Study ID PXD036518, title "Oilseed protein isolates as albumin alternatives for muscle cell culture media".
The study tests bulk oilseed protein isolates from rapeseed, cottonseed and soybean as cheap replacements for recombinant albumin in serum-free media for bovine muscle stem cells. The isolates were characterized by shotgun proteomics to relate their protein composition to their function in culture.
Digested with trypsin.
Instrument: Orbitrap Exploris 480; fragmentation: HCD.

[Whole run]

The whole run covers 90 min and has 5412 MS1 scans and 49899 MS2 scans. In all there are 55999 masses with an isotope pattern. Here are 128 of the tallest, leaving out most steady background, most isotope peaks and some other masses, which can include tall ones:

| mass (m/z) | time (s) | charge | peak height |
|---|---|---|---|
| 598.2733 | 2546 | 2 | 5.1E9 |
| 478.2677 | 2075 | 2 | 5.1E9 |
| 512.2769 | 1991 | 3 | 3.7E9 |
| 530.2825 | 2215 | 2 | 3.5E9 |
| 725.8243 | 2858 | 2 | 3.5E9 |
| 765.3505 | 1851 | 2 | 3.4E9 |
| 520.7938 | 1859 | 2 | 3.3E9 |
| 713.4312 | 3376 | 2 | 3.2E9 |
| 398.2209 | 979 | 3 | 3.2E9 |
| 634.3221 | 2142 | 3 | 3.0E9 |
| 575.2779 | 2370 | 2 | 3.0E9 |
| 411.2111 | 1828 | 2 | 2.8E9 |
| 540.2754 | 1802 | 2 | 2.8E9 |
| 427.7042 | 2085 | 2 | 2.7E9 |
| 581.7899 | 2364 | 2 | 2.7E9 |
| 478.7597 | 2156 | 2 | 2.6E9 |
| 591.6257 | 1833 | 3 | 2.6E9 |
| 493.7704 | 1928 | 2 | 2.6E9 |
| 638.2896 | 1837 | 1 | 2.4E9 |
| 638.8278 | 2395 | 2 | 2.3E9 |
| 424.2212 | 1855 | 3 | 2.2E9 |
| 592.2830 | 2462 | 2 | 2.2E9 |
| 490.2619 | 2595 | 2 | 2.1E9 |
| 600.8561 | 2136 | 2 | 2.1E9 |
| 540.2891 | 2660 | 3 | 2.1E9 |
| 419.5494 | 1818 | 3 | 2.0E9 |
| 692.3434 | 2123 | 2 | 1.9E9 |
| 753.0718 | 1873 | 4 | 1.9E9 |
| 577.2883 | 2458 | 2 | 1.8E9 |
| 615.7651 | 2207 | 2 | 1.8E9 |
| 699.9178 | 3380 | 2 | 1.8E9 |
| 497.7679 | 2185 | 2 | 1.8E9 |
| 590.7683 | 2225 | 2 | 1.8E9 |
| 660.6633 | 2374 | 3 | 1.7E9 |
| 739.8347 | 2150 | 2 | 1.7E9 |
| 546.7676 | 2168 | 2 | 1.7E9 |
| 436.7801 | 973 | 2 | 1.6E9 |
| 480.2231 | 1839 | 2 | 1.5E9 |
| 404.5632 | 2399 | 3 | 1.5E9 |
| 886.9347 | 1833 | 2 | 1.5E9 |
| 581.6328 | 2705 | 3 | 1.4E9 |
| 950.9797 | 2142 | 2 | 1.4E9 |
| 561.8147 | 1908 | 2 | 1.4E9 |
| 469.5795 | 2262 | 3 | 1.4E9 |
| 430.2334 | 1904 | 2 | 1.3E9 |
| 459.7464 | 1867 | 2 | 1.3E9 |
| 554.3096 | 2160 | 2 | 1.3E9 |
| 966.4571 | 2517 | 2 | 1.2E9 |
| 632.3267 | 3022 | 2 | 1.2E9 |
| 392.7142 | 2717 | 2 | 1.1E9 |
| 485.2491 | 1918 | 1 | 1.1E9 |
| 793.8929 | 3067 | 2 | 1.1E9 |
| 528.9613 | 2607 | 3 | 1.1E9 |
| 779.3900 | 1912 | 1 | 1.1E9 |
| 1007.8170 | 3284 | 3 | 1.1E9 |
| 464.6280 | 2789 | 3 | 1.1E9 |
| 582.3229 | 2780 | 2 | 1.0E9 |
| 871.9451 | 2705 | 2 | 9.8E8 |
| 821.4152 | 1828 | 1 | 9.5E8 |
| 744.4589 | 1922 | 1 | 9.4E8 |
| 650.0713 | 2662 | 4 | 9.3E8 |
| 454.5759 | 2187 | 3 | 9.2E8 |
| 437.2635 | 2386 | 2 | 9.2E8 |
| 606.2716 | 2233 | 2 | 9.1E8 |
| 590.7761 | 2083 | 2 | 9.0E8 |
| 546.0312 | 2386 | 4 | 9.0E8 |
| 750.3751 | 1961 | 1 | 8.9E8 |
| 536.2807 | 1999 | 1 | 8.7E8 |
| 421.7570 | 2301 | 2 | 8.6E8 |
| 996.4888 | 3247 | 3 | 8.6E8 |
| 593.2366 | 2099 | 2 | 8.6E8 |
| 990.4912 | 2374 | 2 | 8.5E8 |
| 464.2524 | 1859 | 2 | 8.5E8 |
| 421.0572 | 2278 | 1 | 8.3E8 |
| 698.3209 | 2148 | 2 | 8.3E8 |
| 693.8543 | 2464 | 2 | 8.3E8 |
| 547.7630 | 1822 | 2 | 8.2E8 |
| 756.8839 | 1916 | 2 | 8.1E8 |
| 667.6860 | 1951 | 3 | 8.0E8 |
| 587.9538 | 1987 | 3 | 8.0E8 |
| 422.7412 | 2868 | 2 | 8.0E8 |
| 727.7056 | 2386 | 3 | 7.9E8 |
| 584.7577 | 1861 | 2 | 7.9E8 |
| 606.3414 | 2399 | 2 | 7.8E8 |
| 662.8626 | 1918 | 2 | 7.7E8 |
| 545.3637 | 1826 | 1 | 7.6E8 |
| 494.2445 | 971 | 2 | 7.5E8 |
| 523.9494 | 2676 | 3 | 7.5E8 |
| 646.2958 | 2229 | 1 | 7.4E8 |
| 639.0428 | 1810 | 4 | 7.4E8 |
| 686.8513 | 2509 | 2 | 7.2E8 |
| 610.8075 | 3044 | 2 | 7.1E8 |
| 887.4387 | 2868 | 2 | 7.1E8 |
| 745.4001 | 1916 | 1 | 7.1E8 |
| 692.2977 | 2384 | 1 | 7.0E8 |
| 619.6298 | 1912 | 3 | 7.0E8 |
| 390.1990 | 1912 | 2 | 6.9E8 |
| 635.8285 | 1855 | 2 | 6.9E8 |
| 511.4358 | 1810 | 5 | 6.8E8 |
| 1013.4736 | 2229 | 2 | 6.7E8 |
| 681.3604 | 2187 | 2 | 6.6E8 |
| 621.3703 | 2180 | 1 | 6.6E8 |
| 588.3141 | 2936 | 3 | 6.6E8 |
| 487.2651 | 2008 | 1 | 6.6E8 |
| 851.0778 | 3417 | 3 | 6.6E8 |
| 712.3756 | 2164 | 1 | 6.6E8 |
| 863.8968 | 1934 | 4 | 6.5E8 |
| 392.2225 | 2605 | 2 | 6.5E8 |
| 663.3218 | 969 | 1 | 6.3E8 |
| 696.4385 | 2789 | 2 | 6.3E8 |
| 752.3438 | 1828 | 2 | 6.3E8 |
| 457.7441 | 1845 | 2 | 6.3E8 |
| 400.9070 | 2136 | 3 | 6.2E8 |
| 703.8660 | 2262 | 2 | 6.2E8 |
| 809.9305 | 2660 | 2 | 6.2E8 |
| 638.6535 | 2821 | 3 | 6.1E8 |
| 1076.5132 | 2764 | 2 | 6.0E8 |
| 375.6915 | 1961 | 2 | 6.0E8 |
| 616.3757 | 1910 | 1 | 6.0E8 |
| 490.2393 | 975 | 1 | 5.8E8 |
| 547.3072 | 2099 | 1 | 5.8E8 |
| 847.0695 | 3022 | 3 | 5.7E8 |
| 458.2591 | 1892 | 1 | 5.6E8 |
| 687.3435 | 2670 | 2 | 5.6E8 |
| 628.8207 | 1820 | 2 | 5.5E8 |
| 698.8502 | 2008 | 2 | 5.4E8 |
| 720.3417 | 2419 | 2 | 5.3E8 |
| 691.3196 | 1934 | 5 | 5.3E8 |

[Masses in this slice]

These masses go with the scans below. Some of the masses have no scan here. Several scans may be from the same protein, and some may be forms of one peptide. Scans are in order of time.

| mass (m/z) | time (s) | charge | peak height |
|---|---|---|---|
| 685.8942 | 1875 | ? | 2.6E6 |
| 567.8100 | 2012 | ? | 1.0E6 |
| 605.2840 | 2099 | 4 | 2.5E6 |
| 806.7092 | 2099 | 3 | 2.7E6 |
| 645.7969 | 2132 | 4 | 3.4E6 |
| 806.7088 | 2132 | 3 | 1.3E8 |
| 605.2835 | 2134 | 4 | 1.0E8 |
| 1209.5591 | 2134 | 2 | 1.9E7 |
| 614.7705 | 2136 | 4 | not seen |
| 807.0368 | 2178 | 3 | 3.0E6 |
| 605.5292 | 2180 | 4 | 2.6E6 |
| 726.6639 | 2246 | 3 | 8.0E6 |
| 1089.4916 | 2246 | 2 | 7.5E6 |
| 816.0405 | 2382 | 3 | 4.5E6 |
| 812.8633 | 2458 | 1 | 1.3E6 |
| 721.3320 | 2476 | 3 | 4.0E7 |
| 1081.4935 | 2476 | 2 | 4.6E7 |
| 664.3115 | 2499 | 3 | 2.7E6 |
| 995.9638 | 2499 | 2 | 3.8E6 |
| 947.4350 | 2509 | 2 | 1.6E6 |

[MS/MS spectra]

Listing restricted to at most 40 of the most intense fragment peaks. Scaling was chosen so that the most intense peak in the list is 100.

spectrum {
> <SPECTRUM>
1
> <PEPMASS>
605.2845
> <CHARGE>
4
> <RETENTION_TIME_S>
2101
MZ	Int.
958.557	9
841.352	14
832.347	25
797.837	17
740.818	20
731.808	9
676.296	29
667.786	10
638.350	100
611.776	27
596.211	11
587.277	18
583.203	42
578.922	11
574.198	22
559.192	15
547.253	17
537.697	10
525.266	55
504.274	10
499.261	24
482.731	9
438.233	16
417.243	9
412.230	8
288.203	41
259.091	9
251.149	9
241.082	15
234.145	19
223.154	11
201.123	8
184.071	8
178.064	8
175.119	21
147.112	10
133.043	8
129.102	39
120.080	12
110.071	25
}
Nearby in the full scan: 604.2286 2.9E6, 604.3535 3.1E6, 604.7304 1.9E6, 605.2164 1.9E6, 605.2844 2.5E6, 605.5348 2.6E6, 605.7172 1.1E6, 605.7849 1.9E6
Peak labels:
110.071 → Imm-H
120.080 → b2-18^2+
129.102 → y1-18
147.112 → y1
201.123 → internal LS
234.145 → y2
241.082 → internal EE-18
259.091 → internal EE
438.233 → y4
482.731 → b8^2+
525.266 → y5
547.253 → b9^2+
611.776 → b10^2+
638.350 → y6
667.786 → b11-17^2+
676.296 → b11^2+
731.808 → b12-18^2+
740.818 → b12^2+
797.837 → b14^2+
832.347 → b15-18^2+
841.352 → b15^2+
Peptide: KQGQHQQEEEEEGGSVLSGFSK
Confidence: 99%

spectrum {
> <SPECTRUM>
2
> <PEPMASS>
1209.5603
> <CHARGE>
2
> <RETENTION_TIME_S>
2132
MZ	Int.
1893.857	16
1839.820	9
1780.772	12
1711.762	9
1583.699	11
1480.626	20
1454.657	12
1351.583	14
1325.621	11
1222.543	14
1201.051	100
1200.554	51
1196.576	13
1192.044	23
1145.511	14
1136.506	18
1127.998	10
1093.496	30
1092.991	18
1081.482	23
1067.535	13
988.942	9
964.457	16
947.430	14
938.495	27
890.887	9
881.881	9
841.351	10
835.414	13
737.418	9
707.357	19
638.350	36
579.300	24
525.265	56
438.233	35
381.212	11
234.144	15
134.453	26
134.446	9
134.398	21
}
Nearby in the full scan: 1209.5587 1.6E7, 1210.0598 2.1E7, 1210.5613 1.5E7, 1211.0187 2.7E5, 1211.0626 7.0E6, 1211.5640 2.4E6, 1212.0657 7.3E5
Same neutral mass as scan 1, at another charge. The peaks in common include scan 1's b15^2+, y2, y4, y5 and y6.
Peak labels:
234.144 → y2
381.212 → y3
438.233 → y4
525.265 → y5
579.300 → b5
638.350 → y6
707.357 → b6
737.418 → y7
835.414 → b7
841.351 → b15^2+
881.881 → b16-18^2+
890.887 → b16^2+
938.495 → y10
947.430 → b17^2+
964.457 → b8
988.942 → y18^2+
1067.535 → y11
1081.482 → y20^2+
1092.991 → b20^2+
1093.496 → b9
1127.998 → b21-17^2+
1136.506 → b21^2+
1145.511 → y21^2+
1196.576 → y12
1200.554 → parent-18^2+
1201.051 → parent-17^2+
1222.543 → b10
1325.621 → y13
1351.583 → b11
1454.657 → y14
1480.626 → b12
1583.699 → y15
1711.762 → y16
1780.772 → b16
1839.820 → y17
1893.857 → b17
Peptide: KQGQHQQEEEEEGGSVLSGFSK
Confidence: 99%

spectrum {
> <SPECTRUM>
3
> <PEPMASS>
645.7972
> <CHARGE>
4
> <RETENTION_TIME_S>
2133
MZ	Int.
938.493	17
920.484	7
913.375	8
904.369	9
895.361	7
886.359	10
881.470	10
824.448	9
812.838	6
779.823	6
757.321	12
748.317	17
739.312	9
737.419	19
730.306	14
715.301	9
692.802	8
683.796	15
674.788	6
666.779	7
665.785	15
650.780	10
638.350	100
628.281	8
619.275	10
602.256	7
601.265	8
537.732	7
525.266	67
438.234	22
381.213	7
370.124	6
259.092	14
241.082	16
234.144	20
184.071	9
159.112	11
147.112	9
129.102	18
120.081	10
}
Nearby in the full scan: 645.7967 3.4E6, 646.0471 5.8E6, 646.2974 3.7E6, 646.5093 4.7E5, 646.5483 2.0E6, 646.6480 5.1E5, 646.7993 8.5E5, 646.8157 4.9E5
Peak labels:
120.081 → Imm-F
129.102 → y1-18
147.112 → y1
234.144 → y2
241.082 → internal EE-18
259.092 → internal EE
381.213 → y3
438.234 → y4
525.266 → y5
619.275 → b9-18^2+
628.281 → b9^2+
638.350 → y6
683.796 → b10-18^2+
692.802 → b10^2+
737.419 → y7
748.317 → b11-18^2+
757.321 → b11^2+
812.838 → b12-18^2+
824.448 → y8
881.470 → y9
913.375 → b15-18^2+
920.484 → y10-18
938.493 → y10
Peptide: K[Hex]QGQHQQEEEEEGGSVLSGFSK
Confidence: 45%

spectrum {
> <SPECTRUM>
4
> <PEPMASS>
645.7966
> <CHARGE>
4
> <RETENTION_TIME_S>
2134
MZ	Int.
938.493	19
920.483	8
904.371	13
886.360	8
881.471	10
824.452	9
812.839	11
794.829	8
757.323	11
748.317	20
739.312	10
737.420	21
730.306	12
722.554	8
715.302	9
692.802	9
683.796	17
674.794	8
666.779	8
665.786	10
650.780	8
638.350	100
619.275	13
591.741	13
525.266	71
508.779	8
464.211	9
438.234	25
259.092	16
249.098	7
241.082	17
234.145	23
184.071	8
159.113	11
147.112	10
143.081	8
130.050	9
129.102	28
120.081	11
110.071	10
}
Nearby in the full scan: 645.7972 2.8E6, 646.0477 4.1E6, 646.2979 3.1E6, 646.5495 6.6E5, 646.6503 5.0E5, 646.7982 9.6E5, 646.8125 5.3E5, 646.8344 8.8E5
Compared with scan 1, the neutral mass is about 162.05 Da heavier. Recurring here: scan 1's y1, y2, y4, y5 and y6. Shifted by that mass, divided by the ion's charge: that scan's b10^2+ to 692.802, b11^2+ to 757.323.
Peak labels:
110.071 → Imm-H
120.081 → Imm-F
129.102 → y1-18
147.112 → y1
234.145 → y2
241.082 → internal EE-18
259.092 → internal EE
438.234 → y4
525.266 → y5
619.275 → b9-18^2+
638.350 → y6
683.796 → b10-18^2+
692.802 → b10^2+
737.420 → y7
748.317 → b11-18^2+
757.323 → b11^2+
812.839 → b12-18^2+
824.452 → y8
881.471 → y9
920.483 → y10-18
938.493 → y10
Peptide: K[Hex]QGQHQQEEEEEGGSVLSGFSK
Confidence: 50%

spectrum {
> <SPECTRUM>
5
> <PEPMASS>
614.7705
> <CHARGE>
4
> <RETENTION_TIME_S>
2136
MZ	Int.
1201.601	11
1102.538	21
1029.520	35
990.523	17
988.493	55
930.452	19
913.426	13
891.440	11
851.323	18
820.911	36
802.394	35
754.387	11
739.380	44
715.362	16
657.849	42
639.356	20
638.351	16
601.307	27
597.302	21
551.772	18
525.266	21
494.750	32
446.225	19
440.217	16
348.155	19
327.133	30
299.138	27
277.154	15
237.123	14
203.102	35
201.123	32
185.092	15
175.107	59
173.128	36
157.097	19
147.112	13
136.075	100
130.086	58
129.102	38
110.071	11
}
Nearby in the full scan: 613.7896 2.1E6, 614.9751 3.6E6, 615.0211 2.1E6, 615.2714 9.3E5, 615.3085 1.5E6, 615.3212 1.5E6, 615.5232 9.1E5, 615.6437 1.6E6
Peak labels:
110.071 → Imm-H
129.102 → y1-18
130.086 → y1-17
147.112 → y1
525.266 → y5
638.351 → y6
851.323 → b15-18^2+
Peptide: KQGQHQQEEEEEGGSVLSGFSK + a calcium ion in place of two protons (+37.947 Da) (site open)
Confidence: 40%

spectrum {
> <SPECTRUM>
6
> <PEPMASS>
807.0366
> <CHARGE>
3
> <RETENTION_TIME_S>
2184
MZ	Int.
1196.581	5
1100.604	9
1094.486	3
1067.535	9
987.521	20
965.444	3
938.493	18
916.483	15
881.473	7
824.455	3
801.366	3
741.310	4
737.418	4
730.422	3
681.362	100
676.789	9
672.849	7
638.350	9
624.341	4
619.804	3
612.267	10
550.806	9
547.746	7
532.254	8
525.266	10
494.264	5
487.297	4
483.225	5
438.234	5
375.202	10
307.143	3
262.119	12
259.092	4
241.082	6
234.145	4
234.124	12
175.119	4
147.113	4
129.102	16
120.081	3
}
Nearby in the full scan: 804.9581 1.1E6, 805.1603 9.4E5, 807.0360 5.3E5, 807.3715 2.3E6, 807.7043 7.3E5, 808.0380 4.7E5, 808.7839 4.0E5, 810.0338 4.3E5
Peak labels:
120.081 → Imm-F
129.102 → y1-18
147.113 → y1
234.145 → y2
438.234 → y4
483.225 → b8^2+
525.266 → y5
547.746 → b9^2+
612.267 → b10^2+
638.350 → y6
676.789 → b11^2+
737.418 → y7
741.310 → b12^2+
801.366 → parent-17^3+
824.455 → y8
881.473 → y9
938.493 → y10
965.444 → b8
1067.535 → y11
1094.486 → b9
1196.581 → y12
Peptide: KQ[Deamidated]GQHQQEEEEEGGSVLSGFSK
Confidence: 30%
Lower-ranked matches: KQGQHQ[Deamidated]QEEEEEGGSVLSGFSK (25%); KQGQ[Deamidated]HQQEEEEEGGSVLSGFSK (20%); KQGQHQQ[Deamidated]EEEEEGGSVLSGFSK (20%)
The fragments leave the site open.

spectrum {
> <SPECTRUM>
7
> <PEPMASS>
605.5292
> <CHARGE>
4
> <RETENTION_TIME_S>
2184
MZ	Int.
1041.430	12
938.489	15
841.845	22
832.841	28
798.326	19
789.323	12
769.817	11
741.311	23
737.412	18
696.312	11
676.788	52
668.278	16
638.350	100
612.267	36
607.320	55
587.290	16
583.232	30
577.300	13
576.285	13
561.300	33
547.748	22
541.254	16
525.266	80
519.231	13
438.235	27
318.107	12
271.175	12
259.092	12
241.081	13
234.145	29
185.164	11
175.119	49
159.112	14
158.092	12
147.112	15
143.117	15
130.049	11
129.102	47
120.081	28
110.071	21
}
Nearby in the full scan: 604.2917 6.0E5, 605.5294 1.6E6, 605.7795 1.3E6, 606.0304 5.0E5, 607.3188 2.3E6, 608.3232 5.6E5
Peak labels:
110.071 → Imm-H
120.081 → Imm-F
129.102 → y1-18
147.112 → y1
234.145 → y2
241.081 → internal EE-18
259.092 → internal EE
438.235 → y4
525.266 → y5
547.748 → b9^2+
612.267 → b10^2+
638.350 → y6
668.278 → b11-17^2+
676.788 → b11^2+
737.412 → y7
741.311 → b12^2+
769.817 → b13^2+
789.323 → b14-18^2+
798.326 → b14^2+
832.841 → b15-18^2+
841.845 → b15^2+
938.489 → y10
Peptide: KQ[Deamidated]GQHQQEEEEEGGSVLSGFSK
Confidence: 30%
Lower-ranked matches: KQGQHQ[Deamidated]QEEEEEGGSVLSGFSK (25%); KQGQHQQ[Deamidated]EEEEEGGSVLSGFSK (20%); KQGQ[Deamidated]HQQEEEEEGGSVLSGFSK (20%)
The fragments leave the site open.

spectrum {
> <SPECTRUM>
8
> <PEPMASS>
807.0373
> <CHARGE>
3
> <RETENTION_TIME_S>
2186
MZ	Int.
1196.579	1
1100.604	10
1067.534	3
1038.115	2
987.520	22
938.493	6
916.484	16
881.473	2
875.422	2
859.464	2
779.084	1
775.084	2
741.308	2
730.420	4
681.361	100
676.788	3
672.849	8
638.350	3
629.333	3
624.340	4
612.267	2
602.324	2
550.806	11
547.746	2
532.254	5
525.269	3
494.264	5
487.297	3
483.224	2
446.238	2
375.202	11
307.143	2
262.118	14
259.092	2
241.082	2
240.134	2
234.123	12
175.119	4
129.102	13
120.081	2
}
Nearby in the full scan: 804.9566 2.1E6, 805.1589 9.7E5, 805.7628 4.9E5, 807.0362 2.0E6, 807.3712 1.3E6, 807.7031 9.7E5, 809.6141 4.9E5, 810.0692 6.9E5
Peak labels:
120.081 → b2-18^2+
129.102 → y1-18
240.134 → b2-17
483.224 → b8^2+
525.269 → y5
547.746 → b9^2+
612.267 → b10^2+
638.350 → y6
676.788 → b11^2+
741.308 → b12^2+
881.473 → y9
938.493 → y10
1067.534 → y11
1196.579 → y12
Peptide: KQGQHQ[Deamidated]QEEEEEGGSVLSGFSK
Confidence: 30%
Lower-ranked matches: KQGQ[Deamidated]HQQEEEEEGGSVLSGFSK (25%); KQGQHQQ[Deamidated]EEEEEGGSVLSGFSK (25%); KQ[Deamidated]GQHQQEEEEEGGSVLSGFSK (10%)
The fragments leave the site open.

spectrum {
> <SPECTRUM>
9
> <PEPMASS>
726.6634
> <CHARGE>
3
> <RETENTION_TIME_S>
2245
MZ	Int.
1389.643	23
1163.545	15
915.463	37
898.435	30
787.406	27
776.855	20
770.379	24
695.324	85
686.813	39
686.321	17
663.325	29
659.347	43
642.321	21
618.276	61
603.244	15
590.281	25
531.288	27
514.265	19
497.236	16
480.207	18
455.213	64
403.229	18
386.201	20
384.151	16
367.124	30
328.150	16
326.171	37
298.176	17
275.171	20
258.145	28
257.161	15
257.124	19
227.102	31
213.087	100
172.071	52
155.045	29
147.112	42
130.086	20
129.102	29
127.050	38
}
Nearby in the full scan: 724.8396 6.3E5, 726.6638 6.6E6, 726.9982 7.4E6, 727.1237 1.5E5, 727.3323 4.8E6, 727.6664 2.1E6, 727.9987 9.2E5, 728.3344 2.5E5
Peak labels:
129.102 → y1-18
130.086 → y1-17
147.112 → y1
155.045 → b2-17
172.071 → b2
213.087 → internal PD
227.102 → internal PE
257.124 → internal QQ
257.161 → y2-18
258.145 → y2-17
275.171 → y2
326.171 → internal PDI
328.150 → internal PET
367.124 → b4-17
384.151 → b4
386.201 → y3-17
403.229 → y3
455.213 → internal PDIE
480.207 → b5-17
497.236 → b5
514.265 → y4-17
531.288 → y4
603.244 → internal PETM[Oxidation]Q
618.276 → internal PDIEY
642.321 → y5-17
659.347 → y5
663.325 → y11-64^2+
686.321 → y11-18^2+
686.813 → y11-17^2+
695.324 → y11^2+
770.379 → y6-17
776.855 → y12^2+
787.406 → y6
898.435 → y7-17
915.463 → y7
1163.545 → y9
1389.643 → y11
Peptide: GNPDIEYPETM[Oxidation]QQQQQQK
Confidence: 98%

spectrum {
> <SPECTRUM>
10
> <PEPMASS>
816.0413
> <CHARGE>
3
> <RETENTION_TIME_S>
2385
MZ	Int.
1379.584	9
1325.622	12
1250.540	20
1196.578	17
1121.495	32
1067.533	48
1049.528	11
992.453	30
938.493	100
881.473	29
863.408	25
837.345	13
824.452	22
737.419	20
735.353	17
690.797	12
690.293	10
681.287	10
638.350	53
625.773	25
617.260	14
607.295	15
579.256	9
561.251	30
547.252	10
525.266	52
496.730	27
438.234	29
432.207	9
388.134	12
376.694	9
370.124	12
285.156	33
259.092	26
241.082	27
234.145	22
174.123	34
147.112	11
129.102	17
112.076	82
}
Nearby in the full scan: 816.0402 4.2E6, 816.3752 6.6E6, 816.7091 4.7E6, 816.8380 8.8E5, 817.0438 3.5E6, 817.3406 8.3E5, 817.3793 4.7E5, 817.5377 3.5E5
Compared with scan 1, this peptide measures about 27.99 Da heavier. Shared peaks include that scan's y1, y2, y4, y5 and y6. Moved by the same mass, divided by the ion's charge: that scan's b8^2+ to 496.730, b9^2+ to 561.251, b10^2+ to 625.773, b11^2+ to 690.293.
Peak labels:
129.102 → a1
147.112 → y1
234.145 → y2
241.082 → internal EE-18
259.092 → internal EE
285.156 → b2
370.124 → internal EEE-18
388.134 → internal EEE
432.207 → b7^2+
438.234 → y4
496.730 → b8^2+
525.266 → y5
561.251 → b9^2+
607.295 → b5
617.260 → b10-17^2+
625.773 → b10^2+
638.350 → y6
681.287 → b11-18^2+
690.293 → b11^2+
690.797 → b11^2+ isotope
735.353 → b6
737.419 → y7
824.452 → y8
863.408 → b7
881.473 → y9
938.493 → y10
992.453 → b8
1049.528 → y11-18
1067.533 → y11
1121.495 → b9
1196.578 → y12
1250.540 → b10
1325.622 → y13
1379.584 → b11
Peptide: K[Formyl]QGQHQQEEEEEGGSVLSGFSK
Confidence: 70%
Lower-ranked matches: [Formyl]-KQGQHQQEEEEEGGSVLSGFSK (20%)
The fragments leave the site open.

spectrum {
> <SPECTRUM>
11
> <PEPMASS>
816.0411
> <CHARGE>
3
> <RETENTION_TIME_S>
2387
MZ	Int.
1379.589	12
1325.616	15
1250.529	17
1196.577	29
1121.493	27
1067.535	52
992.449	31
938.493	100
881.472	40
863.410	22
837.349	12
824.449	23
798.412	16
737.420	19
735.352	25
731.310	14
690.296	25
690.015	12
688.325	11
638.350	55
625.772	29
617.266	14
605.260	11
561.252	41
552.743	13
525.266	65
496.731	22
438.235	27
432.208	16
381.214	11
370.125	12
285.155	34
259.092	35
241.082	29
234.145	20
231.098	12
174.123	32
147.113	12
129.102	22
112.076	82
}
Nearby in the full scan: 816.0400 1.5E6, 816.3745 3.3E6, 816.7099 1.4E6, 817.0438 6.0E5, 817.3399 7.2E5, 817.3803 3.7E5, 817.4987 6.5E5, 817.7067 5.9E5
Against scan 1, this peptide measures about 27.99 Da heavier. Shared peaks include scan 1's y1, y2, y4, y5 and y6. Shifted by that mass, divided by the ion's charge: that scan's b8^2+ to 496.731, b9^2+ to 561.252, b10^2+ to 625.772, b11^2+ to 690.296.
Peak labels:
129.102 → a1
147.113 → y1
231.098 → internal EE-28
234.145 → y2
241.082 → internal EE-18
259.092 → internal EE
285.155 → b2
381.214 → y3
432.208 → b7^2+
438.235 → y4
496.731 → b8^2+
525.266 → y5
552.743 → b9-17^2+
561.252 → b9^2+
625.772 → b10^2+
638.350 → y6
690.296 → b11^2+
735.352 → b6
737.420 → y7
824.449 → y8
863.410 → b7
881.472 → y9
938.493 → y10
992.449 → b8
1067.535 → y11
1121.493 → b9
1196.577 → y12
1250.529 → b10
1325.616 → y13
1379.589 → b11
Peptide: K[Formyl]QGQHQQEEEEEGGSVLSGFSK
Confidence: 50%
Lower-ranked matches: [Formyl]-KQGQHQQEEEEEGGSVLSGFSK (40%)
The fragments leave the site open.

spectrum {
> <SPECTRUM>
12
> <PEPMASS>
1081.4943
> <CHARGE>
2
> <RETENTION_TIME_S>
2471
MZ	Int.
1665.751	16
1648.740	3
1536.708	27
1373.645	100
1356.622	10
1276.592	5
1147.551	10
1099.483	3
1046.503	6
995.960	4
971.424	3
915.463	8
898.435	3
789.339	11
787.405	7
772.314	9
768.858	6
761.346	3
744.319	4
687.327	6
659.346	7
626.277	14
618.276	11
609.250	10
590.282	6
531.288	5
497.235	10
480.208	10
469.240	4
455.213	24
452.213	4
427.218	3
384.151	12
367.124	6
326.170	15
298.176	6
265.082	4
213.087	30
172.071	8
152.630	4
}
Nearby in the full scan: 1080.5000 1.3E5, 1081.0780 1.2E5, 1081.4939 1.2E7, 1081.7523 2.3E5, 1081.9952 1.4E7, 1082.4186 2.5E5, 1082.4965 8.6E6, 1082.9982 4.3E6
Relative to scan 9, this peptide measures about 15.99 Da lighter. Shared peaks include scan 9's b2, b4, b5, y4, y5, y6 and y7. Moved by the same mass, divided by the ion's charge: that scan's y9 to 1147.551, y11 to 1373.645, y11^2+ to 687.327, y12^2+ to 768.858.
Peak labels:
172.071 → b2
213.087 → internal PD
326.170 → internal PDI
367.124 → b4-17
384.151 → b4
455.213 → internal PDIE
469.240 → a5
480.208 → b5-17
497.235 → b5
531.288 → y4
609.250 → b6-17
618.276 → internal PDIEY
626.277 → b6
659.346 → y5
687.327 → y11^2+
761.346 → a7
768.858 → y12^2+
772.314 → b7-17
787.405 → y6
789.339 → b7
898.435 → y7-17
915.463 → y7
995.960 → y16^2+
1046.503 → y8
1147.551 → y9
1276.592 → y10
1356.622 → y11-17
1373.645 → y11
1536.708 → y12
1665.751 → y13
Peptide: GNPDIEYPETMQQQQQQK
Confidence: 99%

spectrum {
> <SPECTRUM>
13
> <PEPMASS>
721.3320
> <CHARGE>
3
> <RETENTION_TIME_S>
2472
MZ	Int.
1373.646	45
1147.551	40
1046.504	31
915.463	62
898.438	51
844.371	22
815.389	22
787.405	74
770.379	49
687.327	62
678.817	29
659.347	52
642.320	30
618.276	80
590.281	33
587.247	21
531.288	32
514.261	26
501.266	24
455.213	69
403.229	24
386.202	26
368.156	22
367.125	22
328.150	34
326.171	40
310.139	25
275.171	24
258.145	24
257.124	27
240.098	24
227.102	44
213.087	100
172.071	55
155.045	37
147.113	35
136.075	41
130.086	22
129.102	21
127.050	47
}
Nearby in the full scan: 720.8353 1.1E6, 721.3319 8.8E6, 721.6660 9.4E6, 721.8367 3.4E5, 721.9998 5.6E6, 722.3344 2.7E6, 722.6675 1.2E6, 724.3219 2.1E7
Same neutral mass as scan 12, at another charge and at about the same time. The peaks in common include that scan's y4, y5, y6, y7, y8, y9, y11 and y11^2+.
Peak labels:
129.102 → y1-18
130.086 → y1-17
136.075 → Imm-Y
147.113 → y1
155.045 → b2-17
172.071 → b2
213.087 → internal PD
227.102 → internal PE
257.124 → internal QQ
258.145 → y2-17
275.171 → y2
310.139 → internal PET-18
326.171 → internal PDI
328.150 → internal PET
367.125 → b4-17
386.202 → y3-17
403.229 → y3
455.213 → internal PDIE
514.261 → y4-17
531.288 → y4
587.247 → internal PETMQ
618.276 → internal PDIEY
642.320 → y5-17
659.347 → y5
678.817 → y11-17^2+
687.327 → y11^2+
770.379 → y6-17
787.405 → y6
898.438 → y7-17
915.463 → y7
1046.504 → y8
1147.551 → y9
1373.646 → y11
Peptide: GNPDIEYPETMQQQQQQK
Confidence: 99%

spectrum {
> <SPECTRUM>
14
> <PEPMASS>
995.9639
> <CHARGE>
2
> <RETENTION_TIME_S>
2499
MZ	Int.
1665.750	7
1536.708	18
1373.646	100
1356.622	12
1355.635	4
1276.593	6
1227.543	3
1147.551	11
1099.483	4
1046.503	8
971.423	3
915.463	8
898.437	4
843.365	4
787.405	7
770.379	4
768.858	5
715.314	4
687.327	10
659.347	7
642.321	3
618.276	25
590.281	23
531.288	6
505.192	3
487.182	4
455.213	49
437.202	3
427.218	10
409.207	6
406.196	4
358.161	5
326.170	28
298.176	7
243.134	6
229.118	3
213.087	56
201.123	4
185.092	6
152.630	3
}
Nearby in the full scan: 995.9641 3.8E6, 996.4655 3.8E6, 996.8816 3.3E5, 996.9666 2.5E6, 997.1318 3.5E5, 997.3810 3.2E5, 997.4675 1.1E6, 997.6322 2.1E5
Compared with scan 12, the neutral mass is about 171.06 Da lighter. The peaks in common include scan 12's y8, y9, y10, y11, y11^2+, y12, y12^2+ and y13. Shifted by that mass: scan 12's b4 to 213.087 (b2 here), b5 to 326.170 (b3 here), b6 to 455.213 (b4 here), b7 to 618.276 (b5 here).
Peak labels:
185.092 → a2
201.123 → internal DI-28
213.087 → b2
229.118 → internal DI
243.134 → internal IE
298.176 → a3
326.170 → b3
358.161 → internal DIE
406.196 → internal IEY
427.218 → a4
437.202 → b4-18
455.213 → b4
531.288 → y4
590.281 → a5
618.276 → b5
642.321 → y5-17
659.347 → y5
687.327 → y11^2+
768.858 → y12^2+
770.379 → y6-17
787.405 → y6
898.437 → y7-17
915.463 → y7
1046.503 → y8
1147.551 → y9
1276.593 → y10
1355.635 → y11-18
1356.622 → y11-17
1373.646 → y11
1536.708 → y12
1665.750 → y13
Peptide: PDIEYPETMQQQQQQK
Confidence: 99%

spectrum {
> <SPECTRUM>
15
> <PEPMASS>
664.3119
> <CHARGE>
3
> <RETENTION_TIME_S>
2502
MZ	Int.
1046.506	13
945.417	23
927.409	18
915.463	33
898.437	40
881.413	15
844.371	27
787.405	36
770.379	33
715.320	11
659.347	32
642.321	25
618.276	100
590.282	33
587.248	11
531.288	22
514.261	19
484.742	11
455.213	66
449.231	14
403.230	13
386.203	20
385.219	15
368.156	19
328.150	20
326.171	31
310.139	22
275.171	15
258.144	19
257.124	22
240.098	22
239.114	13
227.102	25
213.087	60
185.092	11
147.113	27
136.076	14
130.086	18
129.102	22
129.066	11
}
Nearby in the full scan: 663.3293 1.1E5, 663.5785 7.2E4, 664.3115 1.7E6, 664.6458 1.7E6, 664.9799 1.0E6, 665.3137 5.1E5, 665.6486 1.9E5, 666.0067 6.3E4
Same neutral mass as scan 14, at another charge and at about the same time. The peaks in common include that scan's b3, b4, b5, y4, y5, y6, y7 and y8.
Peak labels:
129.102 → y1-18
130.086 → y1-17
136.076 → Imm-Y
147.113 → y1
185.092 → a2
213.087 → b2
227.102 → internal PE
257.124 → internal QQ
258.144 → y2-17
275.171 → y2
310.139 → internal PET-18
326.171 → b3
328.150 → internal PET
385.219 → y3-18
386.203 → y3-17
403.230 → y3
455.213 → b4
514.261 → y4-17
531.288 → y4
587.248 → internal PETMQ
590.282 → a5
618.276 → b5
642.321 → y5-17
659.347 → y5
770.379 → y6-17
787.405 → y6
844.371 → b7
881.413 → y14-17^2+
898.437 → y7-17
915.463 → y7
927.409 → b8-18
945.417 → b8
1046.506 → y8
Peptide: PDIEYPETMQQQQQQK
Confidence: 99%

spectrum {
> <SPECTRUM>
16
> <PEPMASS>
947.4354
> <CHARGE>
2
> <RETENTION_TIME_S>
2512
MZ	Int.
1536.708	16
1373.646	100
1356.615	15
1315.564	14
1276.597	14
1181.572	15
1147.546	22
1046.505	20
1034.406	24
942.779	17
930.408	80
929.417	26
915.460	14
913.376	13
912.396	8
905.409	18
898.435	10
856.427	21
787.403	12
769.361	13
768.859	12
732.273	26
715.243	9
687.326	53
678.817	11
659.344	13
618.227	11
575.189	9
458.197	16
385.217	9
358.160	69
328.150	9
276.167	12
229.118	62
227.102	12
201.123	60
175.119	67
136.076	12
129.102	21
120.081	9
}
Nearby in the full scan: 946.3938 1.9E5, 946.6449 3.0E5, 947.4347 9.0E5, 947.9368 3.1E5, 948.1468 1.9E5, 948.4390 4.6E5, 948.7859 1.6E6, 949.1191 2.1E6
Compared with scan 14, the neutral mass is about 97.06 Da lighter. Recurring here: that scan's y7, y8, y9, y10, y11, y11^2+, y12 and y12^2+. Shifted by that mass: scan 14's b3 to 229.118 (b2 here), b4 to 358.160 (b3 here).
Peak labels:
129.102 → y1-18
136.076 → Imm-Y
201.123 → a2
227.102 → internal PE
229.118 → b2
328.150 → internal PET
358.160 → b3
385.217 → y3-18
659.344 → y5
678.817 → y11-17^2+
687.326 → y11^2+
768.859 → y12^2+
769.361 → y12^2+ isotope
787.403 → y6
898.435 → y7-17
915.460 → y7
1046.505 → y8
1147.546 → y9
1276.597 → y10
1356.615 → y11-17
1373.646 → y11
1536.708 → y12
Peptide: DIEYPETMQQQQQQK
Confidence: 99%

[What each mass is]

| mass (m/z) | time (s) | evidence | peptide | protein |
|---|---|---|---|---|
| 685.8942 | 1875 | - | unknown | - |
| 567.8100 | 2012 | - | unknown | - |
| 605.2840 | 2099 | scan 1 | KQGQHQQEEEEEGGSVLSGFSK | GY4 |
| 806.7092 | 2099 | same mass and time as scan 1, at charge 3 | KQGQHQQEEEEEGGSVLSGFSK | GY4 |
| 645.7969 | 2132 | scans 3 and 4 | K[Hex]QGQHQQEEEEEGGSVLSGFSK (uncertain) | GY4, if the peptide is right |
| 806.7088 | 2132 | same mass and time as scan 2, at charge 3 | KQGQHQQEEEEEGGSVLSGFSK | GY4 |
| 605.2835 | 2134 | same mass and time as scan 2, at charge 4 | KQGQHQQEEEEEGGSVLSGFSK | GY4 |
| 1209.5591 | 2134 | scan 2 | KQGQHQQEEEEEGGSVLSGFSK | GY4 |
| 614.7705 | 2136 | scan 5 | KQGQHQQEEEEEGGSVLSGFSK + a calcium ion in place of two protons (+37.947 Da) (site open) (only a guess) | GY4, if the peptide is right |
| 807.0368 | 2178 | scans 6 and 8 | KQ[Deamidated]GQHQQEEEEEGGSVLSGFSK (site uncertain) | GY4 |
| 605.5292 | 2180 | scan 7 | KQ[Deamidated]GQHQQEEEEEGGSVLSGFSK (site uncertain) | GY4 |
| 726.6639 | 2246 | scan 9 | GNPDIEYPETM[Oxidation]QQQQQQK | GY4 |
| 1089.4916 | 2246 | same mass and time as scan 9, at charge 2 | GNPDIEYPETM[Oxidation]QQQQQQK | GY4 |
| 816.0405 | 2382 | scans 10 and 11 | K[Formyl]QGQHQQEEEEEGGSVLSGFSK (site uncertain) | GY4 |
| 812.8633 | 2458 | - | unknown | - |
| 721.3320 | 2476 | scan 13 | GNPDIEYPETMQQQQQQK | GY4 |
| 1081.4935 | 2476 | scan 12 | GNPDIEYPETMQQQQQQK | GY4 |
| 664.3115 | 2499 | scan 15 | PDIEYPETMQQQQQQK | GY4 |
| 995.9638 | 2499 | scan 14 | PDIEYPETMQQQQQQK | GY4 |
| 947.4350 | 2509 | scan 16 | DIEYPETMQQQQQQK | GY4 |

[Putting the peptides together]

- Scans 1, 2, 6, 7, 8, 9, 10, 11, 12, 13, 14, 15 and 16: 4 peptides of Glycinin G4 (GY4, P02858). These scans cover residues 191-208 and 214-235 of its 563 residues. Scans 3, 4 and 5 may belong here too.